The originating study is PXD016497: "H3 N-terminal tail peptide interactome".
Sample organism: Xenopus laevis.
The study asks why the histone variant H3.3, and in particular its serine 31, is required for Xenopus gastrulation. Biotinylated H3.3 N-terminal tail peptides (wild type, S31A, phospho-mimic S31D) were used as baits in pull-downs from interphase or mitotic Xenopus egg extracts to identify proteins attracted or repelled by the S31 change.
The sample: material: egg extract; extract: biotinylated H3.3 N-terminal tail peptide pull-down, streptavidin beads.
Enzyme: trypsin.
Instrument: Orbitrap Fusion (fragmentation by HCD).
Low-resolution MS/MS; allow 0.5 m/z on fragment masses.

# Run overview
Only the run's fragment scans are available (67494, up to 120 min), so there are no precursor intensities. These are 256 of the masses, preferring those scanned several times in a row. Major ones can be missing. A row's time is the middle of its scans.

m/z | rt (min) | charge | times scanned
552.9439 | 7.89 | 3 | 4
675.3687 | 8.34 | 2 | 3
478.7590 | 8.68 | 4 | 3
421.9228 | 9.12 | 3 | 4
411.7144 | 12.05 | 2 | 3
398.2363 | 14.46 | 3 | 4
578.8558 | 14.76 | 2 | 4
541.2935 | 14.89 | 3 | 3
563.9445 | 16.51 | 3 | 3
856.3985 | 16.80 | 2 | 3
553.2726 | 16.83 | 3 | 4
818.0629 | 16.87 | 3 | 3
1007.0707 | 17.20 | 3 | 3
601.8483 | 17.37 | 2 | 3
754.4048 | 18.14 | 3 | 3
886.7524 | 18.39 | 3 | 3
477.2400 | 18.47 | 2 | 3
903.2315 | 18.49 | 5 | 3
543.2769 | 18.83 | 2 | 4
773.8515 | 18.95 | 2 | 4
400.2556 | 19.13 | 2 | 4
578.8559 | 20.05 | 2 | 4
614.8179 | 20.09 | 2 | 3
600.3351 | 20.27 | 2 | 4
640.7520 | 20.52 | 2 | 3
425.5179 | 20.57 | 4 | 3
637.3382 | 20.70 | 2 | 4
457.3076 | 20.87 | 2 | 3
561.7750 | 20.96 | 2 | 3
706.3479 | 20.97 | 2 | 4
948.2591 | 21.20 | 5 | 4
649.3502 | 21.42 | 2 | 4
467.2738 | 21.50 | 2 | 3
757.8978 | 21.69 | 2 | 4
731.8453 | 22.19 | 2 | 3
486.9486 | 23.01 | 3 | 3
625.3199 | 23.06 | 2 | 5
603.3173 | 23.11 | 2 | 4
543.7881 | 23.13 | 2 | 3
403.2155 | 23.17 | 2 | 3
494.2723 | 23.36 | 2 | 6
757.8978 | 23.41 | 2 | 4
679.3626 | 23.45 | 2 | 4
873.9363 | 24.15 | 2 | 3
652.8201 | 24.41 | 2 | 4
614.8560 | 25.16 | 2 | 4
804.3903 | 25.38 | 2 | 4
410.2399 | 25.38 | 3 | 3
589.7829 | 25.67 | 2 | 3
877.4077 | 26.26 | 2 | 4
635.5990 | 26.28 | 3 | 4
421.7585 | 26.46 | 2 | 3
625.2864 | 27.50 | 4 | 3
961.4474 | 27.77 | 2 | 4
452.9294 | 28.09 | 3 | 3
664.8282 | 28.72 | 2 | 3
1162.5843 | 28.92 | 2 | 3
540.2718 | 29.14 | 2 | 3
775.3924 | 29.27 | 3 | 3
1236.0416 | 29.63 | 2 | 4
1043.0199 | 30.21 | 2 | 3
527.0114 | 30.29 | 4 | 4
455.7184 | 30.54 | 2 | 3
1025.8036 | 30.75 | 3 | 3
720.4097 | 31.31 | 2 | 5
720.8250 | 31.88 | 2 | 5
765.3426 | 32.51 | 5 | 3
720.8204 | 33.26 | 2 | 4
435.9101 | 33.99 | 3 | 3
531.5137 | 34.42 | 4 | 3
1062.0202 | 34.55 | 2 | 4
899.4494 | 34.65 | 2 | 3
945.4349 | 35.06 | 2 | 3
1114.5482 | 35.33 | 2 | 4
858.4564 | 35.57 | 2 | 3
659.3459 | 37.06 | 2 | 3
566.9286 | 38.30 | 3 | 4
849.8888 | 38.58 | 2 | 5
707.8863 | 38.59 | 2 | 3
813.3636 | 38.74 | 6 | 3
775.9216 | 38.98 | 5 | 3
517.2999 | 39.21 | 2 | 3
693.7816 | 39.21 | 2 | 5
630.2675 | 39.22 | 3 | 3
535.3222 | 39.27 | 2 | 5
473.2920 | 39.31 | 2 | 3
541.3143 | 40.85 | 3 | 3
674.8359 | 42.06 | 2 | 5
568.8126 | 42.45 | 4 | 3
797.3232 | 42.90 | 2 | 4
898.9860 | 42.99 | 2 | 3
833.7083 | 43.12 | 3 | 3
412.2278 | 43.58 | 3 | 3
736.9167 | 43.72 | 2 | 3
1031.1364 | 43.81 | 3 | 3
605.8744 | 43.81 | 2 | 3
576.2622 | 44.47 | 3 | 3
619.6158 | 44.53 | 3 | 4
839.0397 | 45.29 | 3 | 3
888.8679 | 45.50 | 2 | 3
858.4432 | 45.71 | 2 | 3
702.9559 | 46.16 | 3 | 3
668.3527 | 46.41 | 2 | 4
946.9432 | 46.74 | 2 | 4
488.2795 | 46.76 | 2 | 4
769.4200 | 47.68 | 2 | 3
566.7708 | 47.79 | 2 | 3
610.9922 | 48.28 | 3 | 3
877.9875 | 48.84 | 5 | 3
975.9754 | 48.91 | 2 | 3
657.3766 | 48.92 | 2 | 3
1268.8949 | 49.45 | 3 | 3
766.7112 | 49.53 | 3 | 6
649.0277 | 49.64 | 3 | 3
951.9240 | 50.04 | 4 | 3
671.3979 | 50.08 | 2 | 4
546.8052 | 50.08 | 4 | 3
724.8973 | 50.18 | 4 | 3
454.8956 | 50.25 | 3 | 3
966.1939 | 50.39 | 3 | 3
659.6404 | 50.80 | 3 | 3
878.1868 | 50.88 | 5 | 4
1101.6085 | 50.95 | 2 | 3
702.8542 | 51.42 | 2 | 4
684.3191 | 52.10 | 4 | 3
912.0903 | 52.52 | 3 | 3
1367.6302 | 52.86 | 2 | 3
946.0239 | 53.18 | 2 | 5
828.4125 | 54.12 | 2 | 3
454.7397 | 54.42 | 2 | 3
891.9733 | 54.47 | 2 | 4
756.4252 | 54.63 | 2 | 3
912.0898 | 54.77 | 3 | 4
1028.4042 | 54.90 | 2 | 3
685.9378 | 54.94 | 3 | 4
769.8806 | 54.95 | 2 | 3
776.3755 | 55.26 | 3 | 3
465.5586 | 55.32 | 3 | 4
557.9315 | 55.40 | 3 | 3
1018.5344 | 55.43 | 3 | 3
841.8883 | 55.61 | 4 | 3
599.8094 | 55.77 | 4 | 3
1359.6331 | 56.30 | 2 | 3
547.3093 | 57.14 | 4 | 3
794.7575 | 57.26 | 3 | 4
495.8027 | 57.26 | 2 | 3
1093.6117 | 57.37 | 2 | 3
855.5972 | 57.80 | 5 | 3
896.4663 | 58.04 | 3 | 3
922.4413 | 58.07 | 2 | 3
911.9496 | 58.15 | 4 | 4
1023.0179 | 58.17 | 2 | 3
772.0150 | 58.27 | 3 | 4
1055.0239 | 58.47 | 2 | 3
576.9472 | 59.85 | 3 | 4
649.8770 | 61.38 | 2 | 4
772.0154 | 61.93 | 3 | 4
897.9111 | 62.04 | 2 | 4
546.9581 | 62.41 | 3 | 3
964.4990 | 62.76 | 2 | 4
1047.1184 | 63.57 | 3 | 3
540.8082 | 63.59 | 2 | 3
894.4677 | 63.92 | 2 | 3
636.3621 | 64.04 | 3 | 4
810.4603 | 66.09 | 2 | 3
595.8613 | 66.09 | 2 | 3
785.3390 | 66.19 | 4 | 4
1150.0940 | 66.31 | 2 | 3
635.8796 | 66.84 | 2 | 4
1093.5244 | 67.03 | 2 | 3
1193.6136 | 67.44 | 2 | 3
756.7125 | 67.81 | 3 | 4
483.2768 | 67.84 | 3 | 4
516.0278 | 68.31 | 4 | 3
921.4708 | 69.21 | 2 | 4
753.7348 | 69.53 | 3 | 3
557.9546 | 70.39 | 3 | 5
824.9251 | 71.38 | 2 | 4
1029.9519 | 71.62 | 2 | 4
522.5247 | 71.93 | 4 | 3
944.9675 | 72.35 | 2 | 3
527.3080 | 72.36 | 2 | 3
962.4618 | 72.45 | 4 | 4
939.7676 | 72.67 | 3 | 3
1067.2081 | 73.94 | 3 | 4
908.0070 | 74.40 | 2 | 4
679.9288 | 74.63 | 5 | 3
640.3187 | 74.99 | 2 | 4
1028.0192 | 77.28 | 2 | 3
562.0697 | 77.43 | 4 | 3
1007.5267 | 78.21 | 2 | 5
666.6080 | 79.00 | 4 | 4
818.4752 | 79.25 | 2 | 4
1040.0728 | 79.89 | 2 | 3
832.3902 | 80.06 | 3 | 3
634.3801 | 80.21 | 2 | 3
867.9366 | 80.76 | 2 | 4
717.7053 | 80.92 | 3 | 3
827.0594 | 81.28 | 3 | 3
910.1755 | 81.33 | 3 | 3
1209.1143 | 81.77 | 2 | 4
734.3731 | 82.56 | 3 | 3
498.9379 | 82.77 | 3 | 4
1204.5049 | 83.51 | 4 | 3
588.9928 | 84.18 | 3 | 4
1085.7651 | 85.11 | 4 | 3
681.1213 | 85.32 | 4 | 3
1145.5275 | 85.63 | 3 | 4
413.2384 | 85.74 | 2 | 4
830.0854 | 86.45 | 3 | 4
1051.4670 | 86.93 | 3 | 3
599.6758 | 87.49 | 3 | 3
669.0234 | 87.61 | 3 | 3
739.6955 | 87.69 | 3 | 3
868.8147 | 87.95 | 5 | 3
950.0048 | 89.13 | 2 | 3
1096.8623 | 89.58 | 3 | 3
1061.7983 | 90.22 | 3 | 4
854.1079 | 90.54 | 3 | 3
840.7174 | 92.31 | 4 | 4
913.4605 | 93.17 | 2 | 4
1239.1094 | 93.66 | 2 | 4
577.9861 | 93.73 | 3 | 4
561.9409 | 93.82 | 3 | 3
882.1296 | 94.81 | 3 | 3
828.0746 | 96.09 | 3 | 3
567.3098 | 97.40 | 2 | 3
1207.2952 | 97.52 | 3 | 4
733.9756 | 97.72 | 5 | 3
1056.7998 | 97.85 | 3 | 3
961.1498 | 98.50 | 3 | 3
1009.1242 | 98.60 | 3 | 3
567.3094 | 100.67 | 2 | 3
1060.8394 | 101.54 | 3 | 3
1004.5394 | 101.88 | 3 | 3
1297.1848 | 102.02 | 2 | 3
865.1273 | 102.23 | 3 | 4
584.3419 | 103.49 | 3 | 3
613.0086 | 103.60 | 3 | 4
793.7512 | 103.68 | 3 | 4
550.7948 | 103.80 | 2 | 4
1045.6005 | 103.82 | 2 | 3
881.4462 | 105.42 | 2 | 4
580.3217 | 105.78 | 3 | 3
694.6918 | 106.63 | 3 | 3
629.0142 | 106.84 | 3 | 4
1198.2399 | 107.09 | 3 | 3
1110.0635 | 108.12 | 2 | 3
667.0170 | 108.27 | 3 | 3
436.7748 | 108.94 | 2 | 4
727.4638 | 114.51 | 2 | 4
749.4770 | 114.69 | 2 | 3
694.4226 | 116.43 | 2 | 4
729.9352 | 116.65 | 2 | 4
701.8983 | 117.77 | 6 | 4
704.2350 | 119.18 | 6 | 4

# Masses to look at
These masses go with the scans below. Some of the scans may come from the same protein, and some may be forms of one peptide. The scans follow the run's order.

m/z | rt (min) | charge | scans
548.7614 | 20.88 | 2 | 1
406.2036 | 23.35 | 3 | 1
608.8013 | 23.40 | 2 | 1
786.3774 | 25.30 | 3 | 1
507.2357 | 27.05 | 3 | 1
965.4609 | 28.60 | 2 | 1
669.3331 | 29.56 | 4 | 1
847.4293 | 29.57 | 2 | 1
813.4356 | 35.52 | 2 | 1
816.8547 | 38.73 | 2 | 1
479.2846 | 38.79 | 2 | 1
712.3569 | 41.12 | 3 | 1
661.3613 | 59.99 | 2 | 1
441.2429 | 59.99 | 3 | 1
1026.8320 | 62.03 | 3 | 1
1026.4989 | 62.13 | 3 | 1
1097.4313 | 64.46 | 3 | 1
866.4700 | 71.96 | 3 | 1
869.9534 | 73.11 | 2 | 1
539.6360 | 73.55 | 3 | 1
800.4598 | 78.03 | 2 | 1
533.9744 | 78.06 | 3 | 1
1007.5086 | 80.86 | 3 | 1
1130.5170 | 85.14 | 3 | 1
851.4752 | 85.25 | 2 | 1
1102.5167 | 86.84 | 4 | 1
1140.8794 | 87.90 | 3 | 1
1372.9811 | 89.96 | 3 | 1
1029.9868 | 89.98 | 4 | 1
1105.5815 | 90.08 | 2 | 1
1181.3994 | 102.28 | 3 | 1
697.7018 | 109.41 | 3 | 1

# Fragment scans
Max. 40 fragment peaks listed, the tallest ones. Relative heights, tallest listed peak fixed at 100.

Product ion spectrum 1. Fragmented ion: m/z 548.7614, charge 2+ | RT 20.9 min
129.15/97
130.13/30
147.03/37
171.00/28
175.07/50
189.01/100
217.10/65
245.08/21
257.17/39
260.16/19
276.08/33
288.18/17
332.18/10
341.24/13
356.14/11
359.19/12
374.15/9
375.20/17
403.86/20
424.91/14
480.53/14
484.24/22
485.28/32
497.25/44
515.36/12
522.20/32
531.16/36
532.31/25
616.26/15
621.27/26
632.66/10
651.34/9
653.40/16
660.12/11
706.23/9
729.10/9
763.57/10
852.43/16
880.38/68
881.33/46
Proposed sequence: SEGGDEYVIK (0.95)
Source protein: Tubulin-specific chaperone A (tbca.S, Q6DKM6)
Ion assignments:
147.03  y1
260.16  y2
359.19  y3
522.20  y4
651.34  y5
880.38  y8
217.10  b2
129.15  y1-H2O
341.24  y3-H2O
189.01  a2
881.33  y8 iso1

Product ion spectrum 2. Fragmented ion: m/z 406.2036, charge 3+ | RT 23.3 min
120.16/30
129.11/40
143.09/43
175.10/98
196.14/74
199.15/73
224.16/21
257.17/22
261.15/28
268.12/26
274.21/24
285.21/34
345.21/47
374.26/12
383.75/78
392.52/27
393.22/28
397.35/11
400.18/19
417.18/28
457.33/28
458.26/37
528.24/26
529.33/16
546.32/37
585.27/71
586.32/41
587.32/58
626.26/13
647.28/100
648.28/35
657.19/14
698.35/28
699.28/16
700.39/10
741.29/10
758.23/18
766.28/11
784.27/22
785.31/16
Proposed sequence: VADFHTELER (0.99)
Source protein: 26S proteasome non-ATPase regulatory subunit 8 (psmd8.L, A2RV94)
Ion assignments:
175.10  y1
417.18  y3
546.32  y4
647.28  y5
784.27  y6
528.24  y4-H2O
268.12  b3-H2O
143.09  a2
457.33  b8 2+ or y7-H2O 2+
120.16  immonium F
648.28  y5 iso1

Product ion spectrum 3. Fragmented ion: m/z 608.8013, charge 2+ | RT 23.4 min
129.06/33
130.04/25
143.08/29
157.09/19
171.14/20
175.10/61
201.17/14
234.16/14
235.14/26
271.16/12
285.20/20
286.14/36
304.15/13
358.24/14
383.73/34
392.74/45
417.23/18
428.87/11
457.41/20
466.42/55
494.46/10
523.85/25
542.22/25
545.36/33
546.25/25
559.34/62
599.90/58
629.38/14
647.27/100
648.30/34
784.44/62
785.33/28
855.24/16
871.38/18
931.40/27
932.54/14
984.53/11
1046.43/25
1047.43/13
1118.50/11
Same neutral mass as scan 2, at another charge and at about the same time. Recurring here: that scan's y1, y3, y4, y5 and y6.
Proposed sequence: VADFHTELER (0.99)
Source protein: 26S proteasome non-ATPase regulatory subunit 8 (psmd8.L, A2RV94)
Ion assignments:
175.10  y1
304.15  y2
417.23  y3
546.25  y4
647.27  y5
784.44  y6
392.74  y6 2+
931.40  y7
466.42  y7 2+
1046.43  y8
523.85  y8 2+
559.34  y9 2+
171.14  b2
286.14  b3
157.09  y1-H2O
629.38  y5-H2O
143.08  a2
542.22  a5
457.41  b8 2+ or y7-H2O 2+
599.90  precursor-H2O 2+
648.30  y5 iso1
785.33  y6 iso1
932.54  y7 iso1
1047.43  y8 iso1

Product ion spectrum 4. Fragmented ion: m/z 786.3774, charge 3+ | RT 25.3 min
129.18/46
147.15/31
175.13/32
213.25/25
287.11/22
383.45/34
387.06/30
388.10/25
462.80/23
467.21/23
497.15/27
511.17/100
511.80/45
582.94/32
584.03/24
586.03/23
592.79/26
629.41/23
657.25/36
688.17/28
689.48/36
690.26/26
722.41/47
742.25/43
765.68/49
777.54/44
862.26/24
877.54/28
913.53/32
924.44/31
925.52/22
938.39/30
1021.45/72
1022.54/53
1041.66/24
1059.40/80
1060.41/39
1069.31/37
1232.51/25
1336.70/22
Proposed sequence: KVASTNDSFAPSMPPMHQQQR (0.90)
Source protein: Far upstream element-binding protein 1 (fubp1.S, A0A8J0V8K7)
Ion assignments:
175.13  y1
924.44  y7
462.80  y7 2+
765.68  b15 2+
511.17  b10 2+ or y8 2+
1021.45  y8 or b10
1336.70  y11 or b13
925.52  y7 iso1

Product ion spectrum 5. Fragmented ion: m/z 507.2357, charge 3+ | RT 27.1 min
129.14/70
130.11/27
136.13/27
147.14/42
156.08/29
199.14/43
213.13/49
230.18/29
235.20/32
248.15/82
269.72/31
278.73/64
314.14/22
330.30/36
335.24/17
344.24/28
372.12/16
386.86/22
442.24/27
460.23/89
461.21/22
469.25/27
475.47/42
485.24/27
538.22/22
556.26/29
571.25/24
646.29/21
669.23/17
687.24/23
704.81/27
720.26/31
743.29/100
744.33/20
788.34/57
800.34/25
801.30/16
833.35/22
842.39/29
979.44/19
Proposed sequence: PAYHSMLMEPDTK (0.99)
Source protein: Actin-related protein 2/3 complex subunit 3-A (arpc3-a, A1DPK7)
Ion assignments:
147.14  y1
248.15  y2
460.23  y4
720.26  y6
833.35  y7
469.25  b4
235.20  b4 2+
556.26  b5
278.73  b5 2+
344.24  b6 2+
800.34  b7
129.14  y1-H2O
230.18  y2-H2O
442.24  y4-H2O
571.25  y5-H2O
314.14  b3-H2O
538.22  b5-H2O
335.24  b6-H2O 2+
687.24  b6 or b12 2+
136.13  immonium Y
461.21  y4 iso1
801.30  b7 iso1

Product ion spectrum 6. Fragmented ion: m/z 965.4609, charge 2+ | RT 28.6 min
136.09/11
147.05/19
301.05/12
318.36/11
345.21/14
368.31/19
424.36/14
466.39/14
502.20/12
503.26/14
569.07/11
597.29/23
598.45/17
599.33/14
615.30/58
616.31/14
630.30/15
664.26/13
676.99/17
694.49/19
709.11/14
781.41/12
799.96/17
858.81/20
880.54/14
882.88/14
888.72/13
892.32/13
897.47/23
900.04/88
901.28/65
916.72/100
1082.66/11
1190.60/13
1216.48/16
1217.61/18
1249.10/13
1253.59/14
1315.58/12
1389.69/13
Proposed sequence: RAS[Phospho]APNPDAGQAVPLSNGK (0.80)
Source protein: Multivesicular body subunit 12A (mvb12a, Q7ZYJ7), if the peptide is right
Ion assignments:
147.05  y1
615.30  y6
1253.59  y13
1216.48  b12
1315.58  b13
892.32  b18 2+
301.05  y3-NH3
597.29  y6-H2O
1217.61  b13-H3PO4
916.72  precursor-H3PO4 2+
616.31  y6 iso1

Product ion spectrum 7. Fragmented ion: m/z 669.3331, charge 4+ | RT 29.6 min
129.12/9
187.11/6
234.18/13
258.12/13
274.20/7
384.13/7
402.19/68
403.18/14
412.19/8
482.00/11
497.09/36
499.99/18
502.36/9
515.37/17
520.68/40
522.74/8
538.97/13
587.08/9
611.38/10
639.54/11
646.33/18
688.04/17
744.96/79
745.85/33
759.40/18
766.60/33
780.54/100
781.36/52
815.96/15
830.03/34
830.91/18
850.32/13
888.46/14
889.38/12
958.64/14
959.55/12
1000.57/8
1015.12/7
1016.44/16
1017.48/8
Proposed sequence: GRPTPGFHHGEGSGNAVQEIMIPASK (0.99)
Source protein: Far upstream element-binding protein 1 (fubp1.S, A0A8J0V8K7)
Ion assignments:
234.18  y2
402.19  y4
515.37  y5
258.12  y5 2+
646.33  y6
759.40  y7
888.46  y8
815.96  y16 2+
412.19  b4
850.32  b8
522.74  b10 2+
688.04  b14 2+
744.96  b15 2+
497.09  b15 3+
780.54  b16 2+
520.68  b16 3+
830.03  b17 2+
958.64  b19 2+
639.54  b19 3+
1015.12  b20 2+
129.12  y1-H2O
1016.44  y9 or a10
403.18  y4 iso1

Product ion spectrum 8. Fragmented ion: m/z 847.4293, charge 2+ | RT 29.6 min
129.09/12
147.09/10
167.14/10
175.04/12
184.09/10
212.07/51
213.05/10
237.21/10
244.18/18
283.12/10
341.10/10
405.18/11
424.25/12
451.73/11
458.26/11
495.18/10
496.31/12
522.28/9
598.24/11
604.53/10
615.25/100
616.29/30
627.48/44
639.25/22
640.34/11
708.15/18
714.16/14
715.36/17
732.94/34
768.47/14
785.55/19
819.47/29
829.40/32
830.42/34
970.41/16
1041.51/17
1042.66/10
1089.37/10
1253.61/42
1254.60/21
Proposed sequence: ASAPNPDAGQAVPLSNGK (0.99)
Source protein: Multivesicular body subunit 12A (mvb12a, Q7ZYJ7)
Ion assignments:
147.09  y1
405.18  y4
615.25  y6
785.55  y8
970.41  y10
1041.51  y11
1253.61  y13
627.48  y13 2+
732.94  y15 2+
768.47  y16 2+
129.09  y1-H2O
598.24  y6-NH3
212.07  b3-H2O
424.25  b5-NH3
616.29  y6 iso1
1042.66  y11 iso1
1254.60  y13 iso1

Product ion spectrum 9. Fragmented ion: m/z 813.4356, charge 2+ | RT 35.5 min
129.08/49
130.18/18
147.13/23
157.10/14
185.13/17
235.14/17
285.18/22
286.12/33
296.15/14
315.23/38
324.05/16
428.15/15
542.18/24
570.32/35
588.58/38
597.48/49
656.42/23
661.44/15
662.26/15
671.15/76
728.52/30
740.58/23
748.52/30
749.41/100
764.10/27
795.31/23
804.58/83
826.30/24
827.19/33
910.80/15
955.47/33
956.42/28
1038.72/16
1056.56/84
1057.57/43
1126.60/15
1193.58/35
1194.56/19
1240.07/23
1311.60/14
Against scan 2, this peptide measures about 409.27 Da heavier. Shifted by that mass: that scan's y3 to 826.30 (y7 here), y4 to 955.47 (y8 here), y5 to 1056.56 (y9 here), y6 to 1193.58 (y10 here).
Proposed sequence: VADFHTELERLPAK (0.99)
Source protein: 26S proteasome non-ATPase regulatory subunit 8 (psmd8.L, A2RV94)
Ion assignments:
147.13  y1
315.23  y3
428.15  y4
826.30  y7
955.47  y8
1056.56  y9
1193.58  y10
597.48  y10 2+
728.52  y12 2+
764.10  y13 2+
286.12  b3
570.32  b5
1311.60  b11
656.42  b11 2+
740.58  b13 2+
129.08  y1-H2O
542.18  a5
671.15  b6 or y11 2+
804.58  precursor-H2O 2+
1057.57  y9 iso1
1194.56  y10 iso1

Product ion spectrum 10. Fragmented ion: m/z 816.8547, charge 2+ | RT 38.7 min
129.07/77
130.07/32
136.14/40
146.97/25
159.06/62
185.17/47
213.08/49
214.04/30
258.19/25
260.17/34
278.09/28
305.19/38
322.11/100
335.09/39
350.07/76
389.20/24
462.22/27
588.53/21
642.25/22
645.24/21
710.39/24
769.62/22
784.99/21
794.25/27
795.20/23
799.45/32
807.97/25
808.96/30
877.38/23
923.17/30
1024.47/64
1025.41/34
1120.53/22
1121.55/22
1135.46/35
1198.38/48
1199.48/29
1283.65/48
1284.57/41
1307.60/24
Proposed sequence: WYMQFDDDEKQK (0.80)
Source protein: AP complex subunit sigma (ap2s1.L, A0A974H7H1), if the peptide is right
Ion assignments:
146.97  y1
877.38  y7
1024.47  y8
1283.65  y10
642.25  y10 2+
350.07  b2
129.07  y1-H2O
258.19  y2-NH3
322.11  a2
807.97  precursor-H2O 2+
136.14  immonium Y
1025.41  y8 iso1
1284.57  y10 iso1

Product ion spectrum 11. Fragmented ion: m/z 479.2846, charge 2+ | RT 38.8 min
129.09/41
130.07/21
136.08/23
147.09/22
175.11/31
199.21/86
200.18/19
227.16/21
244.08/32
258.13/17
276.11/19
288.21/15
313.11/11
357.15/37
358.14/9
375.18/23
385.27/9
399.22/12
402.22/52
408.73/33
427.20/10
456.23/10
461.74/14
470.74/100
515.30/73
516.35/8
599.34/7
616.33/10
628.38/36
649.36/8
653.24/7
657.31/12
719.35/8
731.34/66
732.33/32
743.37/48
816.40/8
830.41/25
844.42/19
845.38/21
Proposed sequence: LLDQIVEK (0.99)
Source protein: Far upstream element-binding protein 1 (fubp1.S, A0A8J0V8K7)
Ion assignments:
147.09  y1
276.11  y2
375.18  y3
616.33  y5
731.34  y6
844.42  y7
227.16  b2
129.09  y1-H2O
258.13  y2-H2O
599.34  y5-NH3
199.21  a2
357.15  y3-H2O or y6-H2O 2+
732.33  y6 iso1

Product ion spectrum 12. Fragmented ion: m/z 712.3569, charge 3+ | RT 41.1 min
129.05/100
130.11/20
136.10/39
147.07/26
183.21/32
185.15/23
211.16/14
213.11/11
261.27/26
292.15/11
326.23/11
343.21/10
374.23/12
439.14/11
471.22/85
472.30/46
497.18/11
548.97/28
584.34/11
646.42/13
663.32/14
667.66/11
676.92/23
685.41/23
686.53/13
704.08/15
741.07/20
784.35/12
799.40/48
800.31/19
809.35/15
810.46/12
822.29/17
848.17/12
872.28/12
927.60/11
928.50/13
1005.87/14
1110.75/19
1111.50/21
Proposed sequence: no reliable match

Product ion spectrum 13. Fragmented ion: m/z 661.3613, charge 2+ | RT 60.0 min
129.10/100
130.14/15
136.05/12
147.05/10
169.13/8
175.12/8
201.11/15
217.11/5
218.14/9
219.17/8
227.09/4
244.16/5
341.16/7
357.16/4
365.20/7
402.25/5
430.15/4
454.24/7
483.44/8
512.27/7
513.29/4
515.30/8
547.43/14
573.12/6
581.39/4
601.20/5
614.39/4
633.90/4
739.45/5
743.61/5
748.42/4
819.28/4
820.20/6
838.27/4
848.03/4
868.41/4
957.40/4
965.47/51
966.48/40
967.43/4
Proposed sequence: DLKPENIFFAK (0.99)
Source protein: non-specific serine/threonine protein kinase (pkr2.L, A0A1L8G7H7)
Ion assignments:
147.05  y1
218.14  y2
365.20  y3
512.27  y4
739.45  y6
868.41  y7
965.47  y8
483.44  y8 2+
547.43  y9 2+
357.16  b3
454.24  b4
957.40  b8
129.10  y1-H2O
201.11  a2 or y2-NH3
966.48  y8 iso1

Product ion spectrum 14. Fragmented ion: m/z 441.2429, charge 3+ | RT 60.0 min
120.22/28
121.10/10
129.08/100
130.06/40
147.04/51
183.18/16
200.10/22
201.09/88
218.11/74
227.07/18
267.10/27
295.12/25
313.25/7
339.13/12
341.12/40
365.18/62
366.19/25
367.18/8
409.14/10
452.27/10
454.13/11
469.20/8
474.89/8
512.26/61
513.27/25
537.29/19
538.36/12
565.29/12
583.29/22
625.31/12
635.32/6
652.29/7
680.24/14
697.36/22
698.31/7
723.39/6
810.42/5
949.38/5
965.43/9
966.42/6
The same neutral mass as scan 13, in a different charge state and at about the same time. The peaks in common include that scan's b4, y1, y2, y3, y4 and y8.
Proposed sequence: DLKPENIFFAK (0.99)
Source protein: non-specific serine/threonine protein kinase (pkr2.L, A0A1L8G7H7)
Ion assignments:
147.04  y1
218.11  y2
365.18  y3
183.18  y3 2+
512.26  y4
625.31  y5
313.25  y5 2+
965.43  y8
454.13  b4
583.29  b5
697.36  b6
810.42  b7
129.08  y1-H2O
200.10  y2-H2O
339.13  b3-H2O
565.29  b5-H2O
680.24  b6-NH3
201.09  a2
513.27  y4 iso1
698.31  b6 iso1
966.42  y8 iso1

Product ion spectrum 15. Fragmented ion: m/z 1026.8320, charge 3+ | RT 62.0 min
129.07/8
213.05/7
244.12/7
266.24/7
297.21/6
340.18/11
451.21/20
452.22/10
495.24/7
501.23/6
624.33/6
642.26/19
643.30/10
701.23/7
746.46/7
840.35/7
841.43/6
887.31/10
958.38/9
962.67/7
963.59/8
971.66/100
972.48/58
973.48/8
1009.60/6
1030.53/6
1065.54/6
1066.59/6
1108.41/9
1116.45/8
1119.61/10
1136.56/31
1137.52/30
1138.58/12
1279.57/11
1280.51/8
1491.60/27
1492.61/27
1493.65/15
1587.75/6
Proposed sequence: KQGQTVPTPGAAPPAGQPDYSAAWAEYYR selected as M+1 (0.90)
Source protein: Far upstream element-binding protein 1 (fubp1.S, A0A8J0V8K7)
Ion assignments:
501.23  y3
701.23  y5
887.31  y6
958.38  y7
1116.45  y9
1279.57  y10
1491.60  y12
746.46  y12 2+
971.66  y17 2+
1119.61  y21 2+
129.07  b2 2+
642.26  b6
840.35  b8
1065.54  b11
1136.56  b12
297.21  b3-NH3
624.33  b6-H2O
643.30  b6 iso1
1280.51  y10 iso1
1492.61  y12 iso1

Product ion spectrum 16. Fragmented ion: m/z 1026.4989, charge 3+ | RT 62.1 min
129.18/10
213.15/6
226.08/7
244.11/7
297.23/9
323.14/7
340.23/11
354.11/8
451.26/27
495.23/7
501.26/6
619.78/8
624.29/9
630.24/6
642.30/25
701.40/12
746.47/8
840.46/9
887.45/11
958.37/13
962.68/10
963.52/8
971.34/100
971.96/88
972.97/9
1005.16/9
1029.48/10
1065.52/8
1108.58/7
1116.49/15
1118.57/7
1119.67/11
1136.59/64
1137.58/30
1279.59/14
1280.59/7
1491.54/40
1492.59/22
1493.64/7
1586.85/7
Proposed sequence: KQGQTVPTPGAAPPAGQPDYSAAWAEYYR (0.99)
Source protein: Far upstream element-binding protein 1 (fubp1.S, A0A8J0V8K7)
Ion assignments:
501.26  y3
630.24  y4
887.45  y6
958.37  y7
1029.48  y8
1116.49  y9
1279.59  y10
1491.54  y12
746.47  y12 2+
971.34  y17 2+
1119.67  y21 2+
129.18  b2 2+
642.30  b6
840.46  b8
1065.52  b11
1136.59  b12
1586.85  b17
962.68  y17-H2O 2+
297.23  b3-NH3
624.29  b6-H2O
1118.57  b12-H2O
1108.58  a12
701.40  y5 or b15 2+
1137.58  b12 iso1
1280.59  y10 iso1
1492.59  y12 iso1

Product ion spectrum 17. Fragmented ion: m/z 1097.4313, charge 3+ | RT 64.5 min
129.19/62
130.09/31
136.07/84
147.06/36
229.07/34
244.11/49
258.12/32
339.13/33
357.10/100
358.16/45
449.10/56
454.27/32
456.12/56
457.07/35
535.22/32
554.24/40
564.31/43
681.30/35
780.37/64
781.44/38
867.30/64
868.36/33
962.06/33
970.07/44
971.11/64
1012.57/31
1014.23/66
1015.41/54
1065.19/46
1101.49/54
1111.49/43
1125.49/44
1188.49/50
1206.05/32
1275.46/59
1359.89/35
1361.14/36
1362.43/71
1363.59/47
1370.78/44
Proposed sequence: YFHSWTGMDYSSDTSYSSSSFSDTDGMNK (0.90)
Source protein: non-specific serine/threonine protein kinase (pkr2.L, A0A1L8G7H7)
Ion assignments:
147.06  y1
449.10  y4
564.31  y5
780.37  y7
867.30  y8
1014.23  y9
1101.49  y10
1188.49  y11
1275.46  y12
1362.43  y13
535.22  b4
1125.49  b9
136.07  immonium Y
781.44  y7 iso1
868.36  y8 iso1
1015.41  y9 iso1
1363.59  y13 iso1

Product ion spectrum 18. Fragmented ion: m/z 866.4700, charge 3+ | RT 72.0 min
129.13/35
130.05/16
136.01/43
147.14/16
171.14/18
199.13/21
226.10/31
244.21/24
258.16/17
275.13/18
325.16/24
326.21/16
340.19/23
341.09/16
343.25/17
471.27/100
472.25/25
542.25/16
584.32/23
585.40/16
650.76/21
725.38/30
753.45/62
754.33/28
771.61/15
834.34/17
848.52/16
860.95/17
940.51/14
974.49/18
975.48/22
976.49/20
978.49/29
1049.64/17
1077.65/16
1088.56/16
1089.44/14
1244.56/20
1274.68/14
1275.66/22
Proposed sequence: SRVPITVPQVFEGSSESNVLPVQK (0.90)
Source protein: Kinesin-like protein KIF14 (kif14l.L, A0A8J0THU8)
Ion assignments:
147.14  y1
275.13  y2
471.27  y4
584.32  y5
1244.56  y12
244.21  b2
343.25  b3
753.45  b7
978.49  b9
1077.65  b10
129.13  y1-H2O
258.16  y2-NH3
226.10  b2-H2O
325.16  b3-H2O
848.52  b16-H2O 2+
1049.64  a10
472.25  y4 iso1
754.33  b7 iso1

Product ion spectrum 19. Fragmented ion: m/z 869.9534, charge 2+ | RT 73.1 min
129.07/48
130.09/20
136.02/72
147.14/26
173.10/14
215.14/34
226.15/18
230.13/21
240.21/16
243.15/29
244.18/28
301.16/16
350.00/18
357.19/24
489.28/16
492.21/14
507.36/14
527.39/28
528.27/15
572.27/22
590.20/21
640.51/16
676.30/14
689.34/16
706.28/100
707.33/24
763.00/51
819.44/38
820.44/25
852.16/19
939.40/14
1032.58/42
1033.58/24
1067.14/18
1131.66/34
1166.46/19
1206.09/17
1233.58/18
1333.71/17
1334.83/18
Proposed sequence: EIYTTVNVLPDHPLQ (0.99)
Source protein: MGC84165 protein (sec23ip.L, Q68FK2)
Ion assignments:
147.14  y1
357.19  y3
706.28  y6
819.44  y7
1032.58  y9
1131.66  y10
1333.71  y12
243.15  b2
507.36  b4
707.33  b6
1033.58  b9
129.07  y1-H2O
226.15  b2-NH3
489.28  b4-H2O
590.20  b5-H2O
215.14  a2
689.34  b6-H2O or y6-NH3
136.02  immonium Y
820.44  y7 iso1

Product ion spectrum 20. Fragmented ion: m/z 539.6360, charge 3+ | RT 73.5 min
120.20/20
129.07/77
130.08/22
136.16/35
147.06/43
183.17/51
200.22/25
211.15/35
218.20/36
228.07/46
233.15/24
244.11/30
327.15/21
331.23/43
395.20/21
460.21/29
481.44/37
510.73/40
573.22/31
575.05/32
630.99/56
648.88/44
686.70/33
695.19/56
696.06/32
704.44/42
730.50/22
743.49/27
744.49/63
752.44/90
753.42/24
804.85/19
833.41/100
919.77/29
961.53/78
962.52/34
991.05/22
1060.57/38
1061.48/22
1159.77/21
Proposed sequence: LNETVVKEMLELAK (0.99)
Source protein: 26S proteasome non-ATPase regulatory subunit 14 (XELAEV_18044622mg, A0A974BUX2)
Ion assignments:
147.06  y1
218.20  y2
331.23  y3
460.21  y4
573.22  y5
704.44  y6
833.41  y7
961.53  y8
481.44  y8 2+
1060.57  y9
1159.77  y10
630.99  y11 2+
695.19  y12 2+
752.44  y13 2+
228.07  b2
129.07  y1-H2O
743.49  y13-H2O 2+
200.22  a2 or y2-H2O
962.52  y8 iso1
1061.48  y9 iso1

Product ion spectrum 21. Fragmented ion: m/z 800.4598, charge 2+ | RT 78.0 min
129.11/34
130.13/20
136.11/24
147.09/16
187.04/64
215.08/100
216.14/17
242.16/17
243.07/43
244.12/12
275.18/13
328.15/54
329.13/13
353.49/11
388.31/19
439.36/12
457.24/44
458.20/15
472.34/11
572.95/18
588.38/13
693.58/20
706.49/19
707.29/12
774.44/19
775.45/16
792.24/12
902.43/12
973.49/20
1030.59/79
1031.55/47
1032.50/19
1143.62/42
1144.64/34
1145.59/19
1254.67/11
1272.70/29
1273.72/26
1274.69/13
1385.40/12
Proposed sequence: DVLEIGAQWSILKK (0.99)
Source protein: 26S proteasome non-ATPase regulatory subunit 8 (psmd8.L, A2RV94)
Ion assignments:
147.09  y1
275.18  y2
388.31  y3
588.38  y5
774.44  y6
902.43  y7
973.49  y8
1030.59  y9
1143.62  y10
1272.70  y11
693.58  y12 2+
215.08  b2
328.15  b3
457.24  b4
129.11  y1-H2O
1254.67  y11-H2O
187.04  a2
792.24  precursor-NH3 2+
458.20  b4 iso1
1031.55  y9 iso1
1144.64  y10 iso1
1273.72  y11 iso1

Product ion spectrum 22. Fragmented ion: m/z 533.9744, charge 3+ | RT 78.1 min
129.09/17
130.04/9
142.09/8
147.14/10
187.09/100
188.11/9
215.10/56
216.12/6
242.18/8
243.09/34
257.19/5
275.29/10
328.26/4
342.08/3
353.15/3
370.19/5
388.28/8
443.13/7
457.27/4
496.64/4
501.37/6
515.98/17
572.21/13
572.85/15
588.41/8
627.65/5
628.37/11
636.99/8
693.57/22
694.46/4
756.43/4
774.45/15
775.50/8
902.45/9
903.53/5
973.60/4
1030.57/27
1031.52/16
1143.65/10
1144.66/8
The same neutral mass as scan 21, at another charge and at about the same time. The peaks in common include scan 21's y3, y5, y6, y7, y8, y9, y10 and y12 2+.
Proposed sequence: DVLEIGAQWSILKK (0.99)
Source protein: 26S proteasome non-ATPase regulatory subunit 8 (psmd8.L, A2RV94)
Ion assignments:
147.14  y1
275.29  y2
388.28  y3
501.37  y4
588.41  y5
774.45  y6
902.45  y7
973.60  y8
1030.57  y9
515.98  y9 2+
1143.65  y10
572.21  y10 2+
636.99  y11 2+
693.57  y12 2+
215.10  b2
328.26  b3
457.27  b4
129.09  y1-H2O
257.19  y2-H2O
370.19  y3-H2O
756.43  y6-H2O
187.09  a2
775.50  y6 iso1
903.53  y7 iso1
1031.52  y9 iso1
1144.66  y10 iso1

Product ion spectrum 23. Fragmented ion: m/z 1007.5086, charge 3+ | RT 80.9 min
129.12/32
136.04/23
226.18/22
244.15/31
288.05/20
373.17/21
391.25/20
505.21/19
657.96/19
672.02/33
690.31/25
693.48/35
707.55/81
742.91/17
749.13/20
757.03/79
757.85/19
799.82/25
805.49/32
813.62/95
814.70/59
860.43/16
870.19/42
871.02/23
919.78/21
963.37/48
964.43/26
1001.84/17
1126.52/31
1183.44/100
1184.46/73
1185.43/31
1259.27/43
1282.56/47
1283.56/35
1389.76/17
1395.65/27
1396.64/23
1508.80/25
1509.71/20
Proposed sequence: DKFNPFQLTNHAVLLVGYGTDQQTGEK (0.99)
Source protein: Dipeptidyl peptidase 1 (ctsc.S, A0A974DKC5)
Ion assignments:
690.31  y6
805.49  y7
963.37  y9
1126.52  y10
1183.44  y11
1282.56  y12
1395.65  y13
1508.80  y14
244.15  b2
391.25  b3
505.21  b4
672.02  b11 2+
707.55  b12 2+
757.03  b13 2+
813.62  b14 2+
870.19  b15 2+
919.78  b16 2+
129.12  y1-H2O
226.18  b2-H2O
373.17  b3-H2O
860.43  b7-NH3
1001.84  precursor-H2O 3+
136.04  immonium Y
964.43  y9 iso1
1184.46  y11 iso1
1283.56  y12 iso1
1509.71  y14 iso1

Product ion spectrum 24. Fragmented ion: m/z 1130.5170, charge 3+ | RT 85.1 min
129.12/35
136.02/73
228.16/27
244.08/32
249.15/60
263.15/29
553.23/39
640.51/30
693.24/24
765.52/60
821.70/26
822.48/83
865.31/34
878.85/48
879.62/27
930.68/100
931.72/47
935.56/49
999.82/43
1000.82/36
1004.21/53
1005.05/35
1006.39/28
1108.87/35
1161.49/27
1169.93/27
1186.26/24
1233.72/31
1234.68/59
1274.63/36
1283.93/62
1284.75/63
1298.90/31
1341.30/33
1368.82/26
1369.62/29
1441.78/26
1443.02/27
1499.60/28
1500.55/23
Proposed sequence: YLNDFGIVEESDFPYTGSGSPCTLKDSYQR selected as M+1 (0.90)
Source protein: Dipeptidyl peptidase 1 (ctsc.S, A0A974DKC5)
Ion assignments:
553.23  y4
1441.78  y13
930.68  y17 2+
1004.21  y18 2+
1169.93  y21 2+
1283.93  y23 2+
1368.82  y25 2+
1499.60  y27 2+
693.24  b6-NH3
249.15  a2
136.02  immonium Y

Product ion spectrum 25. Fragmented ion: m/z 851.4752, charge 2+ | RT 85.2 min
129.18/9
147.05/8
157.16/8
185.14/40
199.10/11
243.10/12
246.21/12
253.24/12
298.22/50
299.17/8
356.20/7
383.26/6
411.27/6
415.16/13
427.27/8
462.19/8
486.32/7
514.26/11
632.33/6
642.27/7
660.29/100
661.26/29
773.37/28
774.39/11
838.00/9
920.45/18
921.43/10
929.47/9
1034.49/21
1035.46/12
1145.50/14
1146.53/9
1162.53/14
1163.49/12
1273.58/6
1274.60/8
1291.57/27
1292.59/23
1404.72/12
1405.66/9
Proposed sequence: LALLEQNFLPTTDVK (0.99)
Source protein: 26S proteasome non-ATPase regulatory subunit 8 (psmd8.L, A2RV94)
Ion assignments:
147.05  y1
246.21  y2
462.19  y4
660.29  y6
773.37  y7
920.45  y8
1034.49  y9
1162.53  y10
1291.57  y11
1404.72  y12
185.14  b2
298.22  b3
411.27  b4
929.47  b8
642.27  y6-H2O
1145.50  y10-NH3
1273.58  y11-H2O
1274.60  y11-NH3
157.16  a2
383.26  a4
661.26  y6 iso1
774.39  y7 iso1
921.43  y8 iso1
1035.46  y9 iso1
1146.53  y10-NH3 iso1
1163.49  y10 iso1
1292.59  y11 iso1
1405.66  y12 iso1

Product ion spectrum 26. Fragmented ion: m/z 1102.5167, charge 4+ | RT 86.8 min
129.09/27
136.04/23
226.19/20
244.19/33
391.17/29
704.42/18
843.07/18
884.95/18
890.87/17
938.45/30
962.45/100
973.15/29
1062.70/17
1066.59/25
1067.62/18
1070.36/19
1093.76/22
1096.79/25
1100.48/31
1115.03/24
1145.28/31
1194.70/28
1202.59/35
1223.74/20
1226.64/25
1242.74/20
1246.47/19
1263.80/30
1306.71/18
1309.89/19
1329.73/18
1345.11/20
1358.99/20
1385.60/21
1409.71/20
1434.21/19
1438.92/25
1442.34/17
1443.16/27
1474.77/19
Proposed sequence: QTGRPEMVVGWYHSHPGFGCWLSGVDINTQQSFEALSER selected as M+1 (0.55); else QTGRPEMVVGWYHSHPGFGCWLSGVDIN[Deamidated]TQQSFEALSER (0.20); else Q[Deamidated]TGRPEMVVGWYHSHPGFGCWLSGVDINTQQSFEALSER (0.10); else QTGRPEMVVGWYHSHPGFGCWLSGVDINTQQ[Deamidated]SFEALSER (0.05)
Either deamidation, or the instrument picked a heavier isotope.
Source protein: 26S proteasome non-ATPase regulatory subunit 14 (XELAEV_18044622mg, A0A974BUX2)
Ion assignments under the best match:
391.17  y3
704.42  y6
938.45  y8
1066.59  y9
1194.70  y10
1409.71  y12
1202.59  y32 3+
1062.70  b19 2+
843.07  b22 3+
890.87  b24 3+
1385.60  b25 2+
962.45  b26 3+
1263.80  b22 2+ or y23-H2O 2+
136.04  immonium Y
1067.62  y9 iso1

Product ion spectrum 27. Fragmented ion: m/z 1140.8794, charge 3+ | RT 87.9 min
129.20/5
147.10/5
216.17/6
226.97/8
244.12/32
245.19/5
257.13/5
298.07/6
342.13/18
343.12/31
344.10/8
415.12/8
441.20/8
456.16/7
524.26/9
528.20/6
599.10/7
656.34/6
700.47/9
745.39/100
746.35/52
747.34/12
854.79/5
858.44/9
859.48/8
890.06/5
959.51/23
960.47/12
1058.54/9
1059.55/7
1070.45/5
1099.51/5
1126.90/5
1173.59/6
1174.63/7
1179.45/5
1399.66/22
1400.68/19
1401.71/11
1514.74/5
Proposed sequence: GWVLGPNNNYSFSSQQQNPEDVTIPSTELAK (0.90)
Source protein: 26S proteasome non-ATPase regulatory subunit 8 (psmd8.L, A2RV94)
Ion assignments:
147.10  y1
745.39  y7
858.44  y8
959.51  y9
1058.54  y10
1173.59  y11
1399.66  y13
700.47  y13 2+
244.12  b2
343.12  b3
456.16  b4
257.13  b5 2+
129.20  y1-H2O
216.17  a2
746.35  y7 iso1
960.47  y9 iso1
1059.55  y10 iso1
1400.68  y13 iso1

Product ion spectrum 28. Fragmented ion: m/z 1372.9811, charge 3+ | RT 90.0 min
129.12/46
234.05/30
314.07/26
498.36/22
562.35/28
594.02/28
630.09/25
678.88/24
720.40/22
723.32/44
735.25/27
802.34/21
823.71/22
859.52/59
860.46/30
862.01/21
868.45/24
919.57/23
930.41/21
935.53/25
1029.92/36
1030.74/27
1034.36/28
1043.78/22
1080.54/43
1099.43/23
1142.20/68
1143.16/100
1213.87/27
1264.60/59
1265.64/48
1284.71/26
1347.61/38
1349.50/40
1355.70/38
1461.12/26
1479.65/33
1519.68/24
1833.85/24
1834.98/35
Proposed sequence: SNDRWSLAGGTTQAMSAVPESTTNSSQSPSPFAGFVDISK selected as M+1 (0.55)
Source protein: non-specific serine/threonine protein kinase (pkr2.L, A0A1L8G7H7), if the peptide is right
Ion assignments:
234.05  y2
1080.54  y10
1264.60  y12
1479.65  y14
1142.20  y22 2+
859.52  b7
930.41  b8
723.32  b14 2+
1833.85  b18
129.12  y1-H2O
678.88  b13-H2O 2+
860.46  b7 iso1
1265.64  y12 iso1

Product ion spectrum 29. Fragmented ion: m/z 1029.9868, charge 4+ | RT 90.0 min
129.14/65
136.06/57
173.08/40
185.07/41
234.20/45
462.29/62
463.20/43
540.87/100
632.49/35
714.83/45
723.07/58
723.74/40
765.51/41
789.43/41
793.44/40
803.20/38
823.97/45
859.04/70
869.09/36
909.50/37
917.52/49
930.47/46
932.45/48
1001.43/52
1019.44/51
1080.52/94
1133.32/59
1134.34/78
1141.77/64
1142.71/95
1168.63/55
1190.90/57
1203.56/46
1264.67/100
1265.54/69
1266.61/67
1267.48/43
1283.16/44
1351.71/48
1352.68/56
Proposed sequence: SNDRWSLAGGTTQAMSAVPESTTNSSQSPSPFAGFVDISK selected as M+1 (0.85)
Source protein: non-specific serine/threonine protein kinase (pkr2.L, A0A1L8G7H7)
Ion assignments:
234.20  y2
462.29  y4
765.51  y7
1080.52  y10
540.87  y10 2+
1264.67  y12
1351.71  y13
930.47  b8
917.52  b18 2+
129.14  y1-H2O
185.07  b2-NH3
1265.54  y12 iso1

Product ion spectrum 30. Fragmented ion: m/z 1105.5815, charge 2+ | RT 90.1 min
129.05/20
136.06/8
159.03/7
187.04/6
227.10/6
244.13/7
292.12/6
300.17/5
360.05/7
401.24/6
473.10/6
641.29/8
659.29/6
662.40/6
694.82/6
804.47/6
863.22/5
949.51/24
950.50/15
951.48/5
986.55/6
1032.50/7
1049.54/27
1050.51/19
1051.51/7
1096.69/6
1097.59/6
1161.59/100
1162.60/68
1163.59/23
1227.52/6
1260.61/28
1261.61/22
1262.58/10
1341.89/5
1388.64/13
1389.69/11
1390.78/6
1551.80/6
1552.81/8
Proposed sequence: SVLTEEYKVPDGMVGFIIGR (0.90)
Source protein: Far upstream element-binding protein 1 (fubp1.S, A0A8J0V8K7)
Ion assignments:
662.40  y6
949.51  y9
1161.59  y11
1260.61  y12
1388.64  y13
694.82  y13 2+
1551.80  y14
187.04  b2
300.17  b3
401.24  b4
659.29  b6
950.50  b8
1049.54  b9
641.29  b6-H2O
804.47  b7-H2O
1032.50  b9-NH3
159.03  a2
1096.69  precursor-H2O 2+
136.06  immonium Y
951.48  b8 iso1
1050.51  b9 iso1
1162.60  y11 iso1
1389.69  y13 iso1

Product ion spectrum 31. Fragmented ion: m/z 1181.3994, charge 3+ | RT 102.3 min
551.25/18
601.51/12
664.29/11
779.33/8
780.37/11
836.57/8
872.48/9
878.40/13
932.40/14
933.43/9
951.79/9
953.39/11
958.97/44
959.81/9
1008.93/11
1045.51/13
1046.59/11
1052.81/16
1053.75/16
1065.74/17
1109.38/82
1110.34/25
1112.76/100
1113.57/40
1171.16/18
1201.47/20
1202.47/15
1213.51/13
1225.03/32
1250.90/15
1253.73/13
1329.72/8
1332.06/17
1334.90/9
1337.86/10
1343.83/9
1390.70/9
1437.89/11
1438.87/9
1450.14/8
Proposed sequence: not identified

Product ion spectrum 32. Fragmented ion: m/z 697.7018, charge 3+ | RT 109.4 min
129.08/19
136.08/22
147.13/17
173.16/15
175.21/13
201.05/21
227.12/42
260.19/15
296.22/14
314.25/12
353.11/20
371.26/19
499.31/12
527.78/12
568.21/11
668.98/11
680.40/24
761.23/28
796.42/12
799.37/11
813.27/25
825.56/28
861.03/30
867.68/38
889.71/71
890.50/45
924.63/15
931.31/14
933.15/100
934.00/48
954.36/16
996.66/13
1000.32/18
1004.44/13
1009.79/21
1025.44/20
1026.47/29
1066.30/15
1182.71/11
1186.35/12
Proposed sequence: [Acetyl]-ALSGAEGLRQLAAMYEQLK (0.99)
Source protein: 26S proteasome non-ATPase regulatory subunit 8 (psmd8.L, A2RV94)
Ion assignments:
147.13  y1
260.19  y2
680.40  y5
761.23  y13 2+
825.56  y14 2+
861.03  y15 2+
889.71  y16 2+
933.15  y17 2+
227.12  b2
314.25  b3
1025.44  b10
129.08  y1-H2O
499.31  y4-H2O
296.22  b3-H2O
353.11  b4-H2O
371.26  b4 or y3-NH3
136.08  immonium Y

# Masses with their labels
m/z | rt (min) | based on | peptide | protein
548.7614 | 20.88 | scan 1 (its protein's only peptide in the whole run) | SEGGDEYVIK | tbca.S (rests on one peptide)
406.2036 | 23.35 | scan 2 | VADFHTELER | psmd8.L
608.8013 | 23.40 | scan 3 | VADFHTELER | psmd8.L
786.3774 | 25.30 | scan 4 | KVASTNDSFAPSMPPMHQQQR | fubp1.S
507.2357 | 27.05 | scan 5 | PAYHSMLMEPDTK | arpc3-a
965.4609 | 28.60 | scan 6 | RAS[Phospho]APNPDAGQAVPLSNGK (uncertain) | mvb12a, if the peptide is right
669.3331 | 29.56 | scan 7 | GRPTPGFHHGEGSGNAVQEIMIPASK | fubp1.S
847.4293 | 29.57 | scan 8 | ASAPNPDAGQAVPLSNGK | mvb12a
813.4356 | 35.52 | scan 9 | VADFHTELERLPAK | psmd8.L
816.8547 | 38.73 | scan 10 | WYMQFDDDEKQK (uncertain) | ap2s1.L, if the peptide is right
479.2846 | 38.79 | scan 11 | LLDQIVEK | fubp1.S
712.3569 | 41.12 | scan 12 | unassigned | -
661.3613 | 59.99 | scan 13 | DLKPENIFFAK | pkr2.L
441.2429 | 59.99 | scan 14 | DLKPENIFFAK | pkr2.L
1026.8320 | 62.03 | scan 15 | KQGQTVPTPGAAPPAGQPDYSAAWAEYYR selected as M+1 | fubp1.S
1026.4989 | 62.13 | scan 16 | KQGQTVPTPGAAPPAGQPDYSAAWAEYYR | fubp1.S
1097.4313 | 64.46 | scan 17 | YFHSWTGMDYSSDTSYSSSSFSDTDGMNK | pkr2.L
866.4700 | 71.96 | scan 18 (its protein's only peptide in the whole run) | SRVPITVPQVFEGSSESNVLPVQK | kif14l.L (rests on one peptide)
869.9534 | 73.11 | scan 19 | EIYTTVNVLPDHPLQ | sec23ip.L
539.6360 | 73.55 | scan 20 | LNETVVKEMLELAK | 26S proteasome non-ATPase regulatory subunit 14 (A0A974BUX2)
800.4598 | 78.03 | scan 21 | DVLEIGAQWSILKK | psmd8.L
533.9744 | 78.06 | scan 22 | DVLEIGAQWSILKK | psmd8.L
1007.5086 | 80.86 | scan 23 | DKFNPFQLTNHAVLLVGYGTDQQTGEK | ctsc.S
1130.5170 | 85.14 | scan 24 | YLNDFGIVEESDFPYTGSGSPCTLKDSYQR selected as M+1 | ctsc.S
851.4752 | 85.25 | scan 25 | LALLEQNFLPTTDVK | psmd8.L
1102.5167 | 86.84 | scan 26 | QTGRPEMVVGWYHSHPGFGCWLSGVDINTQQSFEALSER selected as M+1 (uncertain) | 26S proteasome non-ATPase regulatory subunit 14 (A0A974BUX2)
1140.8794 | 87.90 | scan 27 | GWVLGPNNNYSFSSQQQNPEDVTIPSTELAK | psmd8.L
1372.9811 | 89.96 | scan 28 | SNDRWSLAGGTTQAMSAVPESTTNSSQSPSPFAGFVDISK selected as M+1 (uncertain) | pkr2.L, if the peptide is right
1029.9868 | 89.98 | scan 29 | SNDRWSLAGGTTQAMSAVPESTTNSSQSPSPFAGFVDISK selected as M+1 | pkr2.L
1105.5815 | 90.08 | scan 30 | SVLTEEYKVPDGMVGFIIGR | fubp1.S
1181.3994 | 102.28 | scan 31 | unassigned | -
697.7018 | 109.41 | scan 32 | [Acetyl]-ALSGAEGLRQLAAMYEQLK | psmd8.L

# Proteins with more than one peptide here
- Scans 2, 3, 9, 21, 22, 25, 27 and 32: 6 peptides of 26S proteasome non-ATPase regulatory subunit 8 (psmd8.L, A2RV94). These scans cover residues 2-20, 42-56, 67-80, 126-139 and 228-258 of its 271 residues.
- Scans 4, 7, 11, 15, 16 and 30: 5 peptides of Far upstream element-binding protein 1 (fubp1.S, A0A8J0V8K7). These scans cover residues 66-106, 151-184 and 601-629 of its 666 residues.
- Scans 13, 14, 17 and 29: 3 peptides of non-specific serine/threonine protein kinase (pkr2.L, A0A1L8G7H7). These scans cover residues 218-257, 308-336 and 388-398 of its 528 residues. Scan 28 may belong here too.
- Scans 20 and 26: 2 peptides of 26S proteasome non-ATPase regulatory subunit 14 (XELAEV_18044622mg, A0A974BUX2). These scans cover residues 101-139 and 240-253 of its 310 residues.
- Scans 23 and 24: 2 peptides of Dipeptidyl peptidase 1 (ctsc.S, A0A974DKC5). These scans cover residues 305-334 and 390-416 of its 458 residues.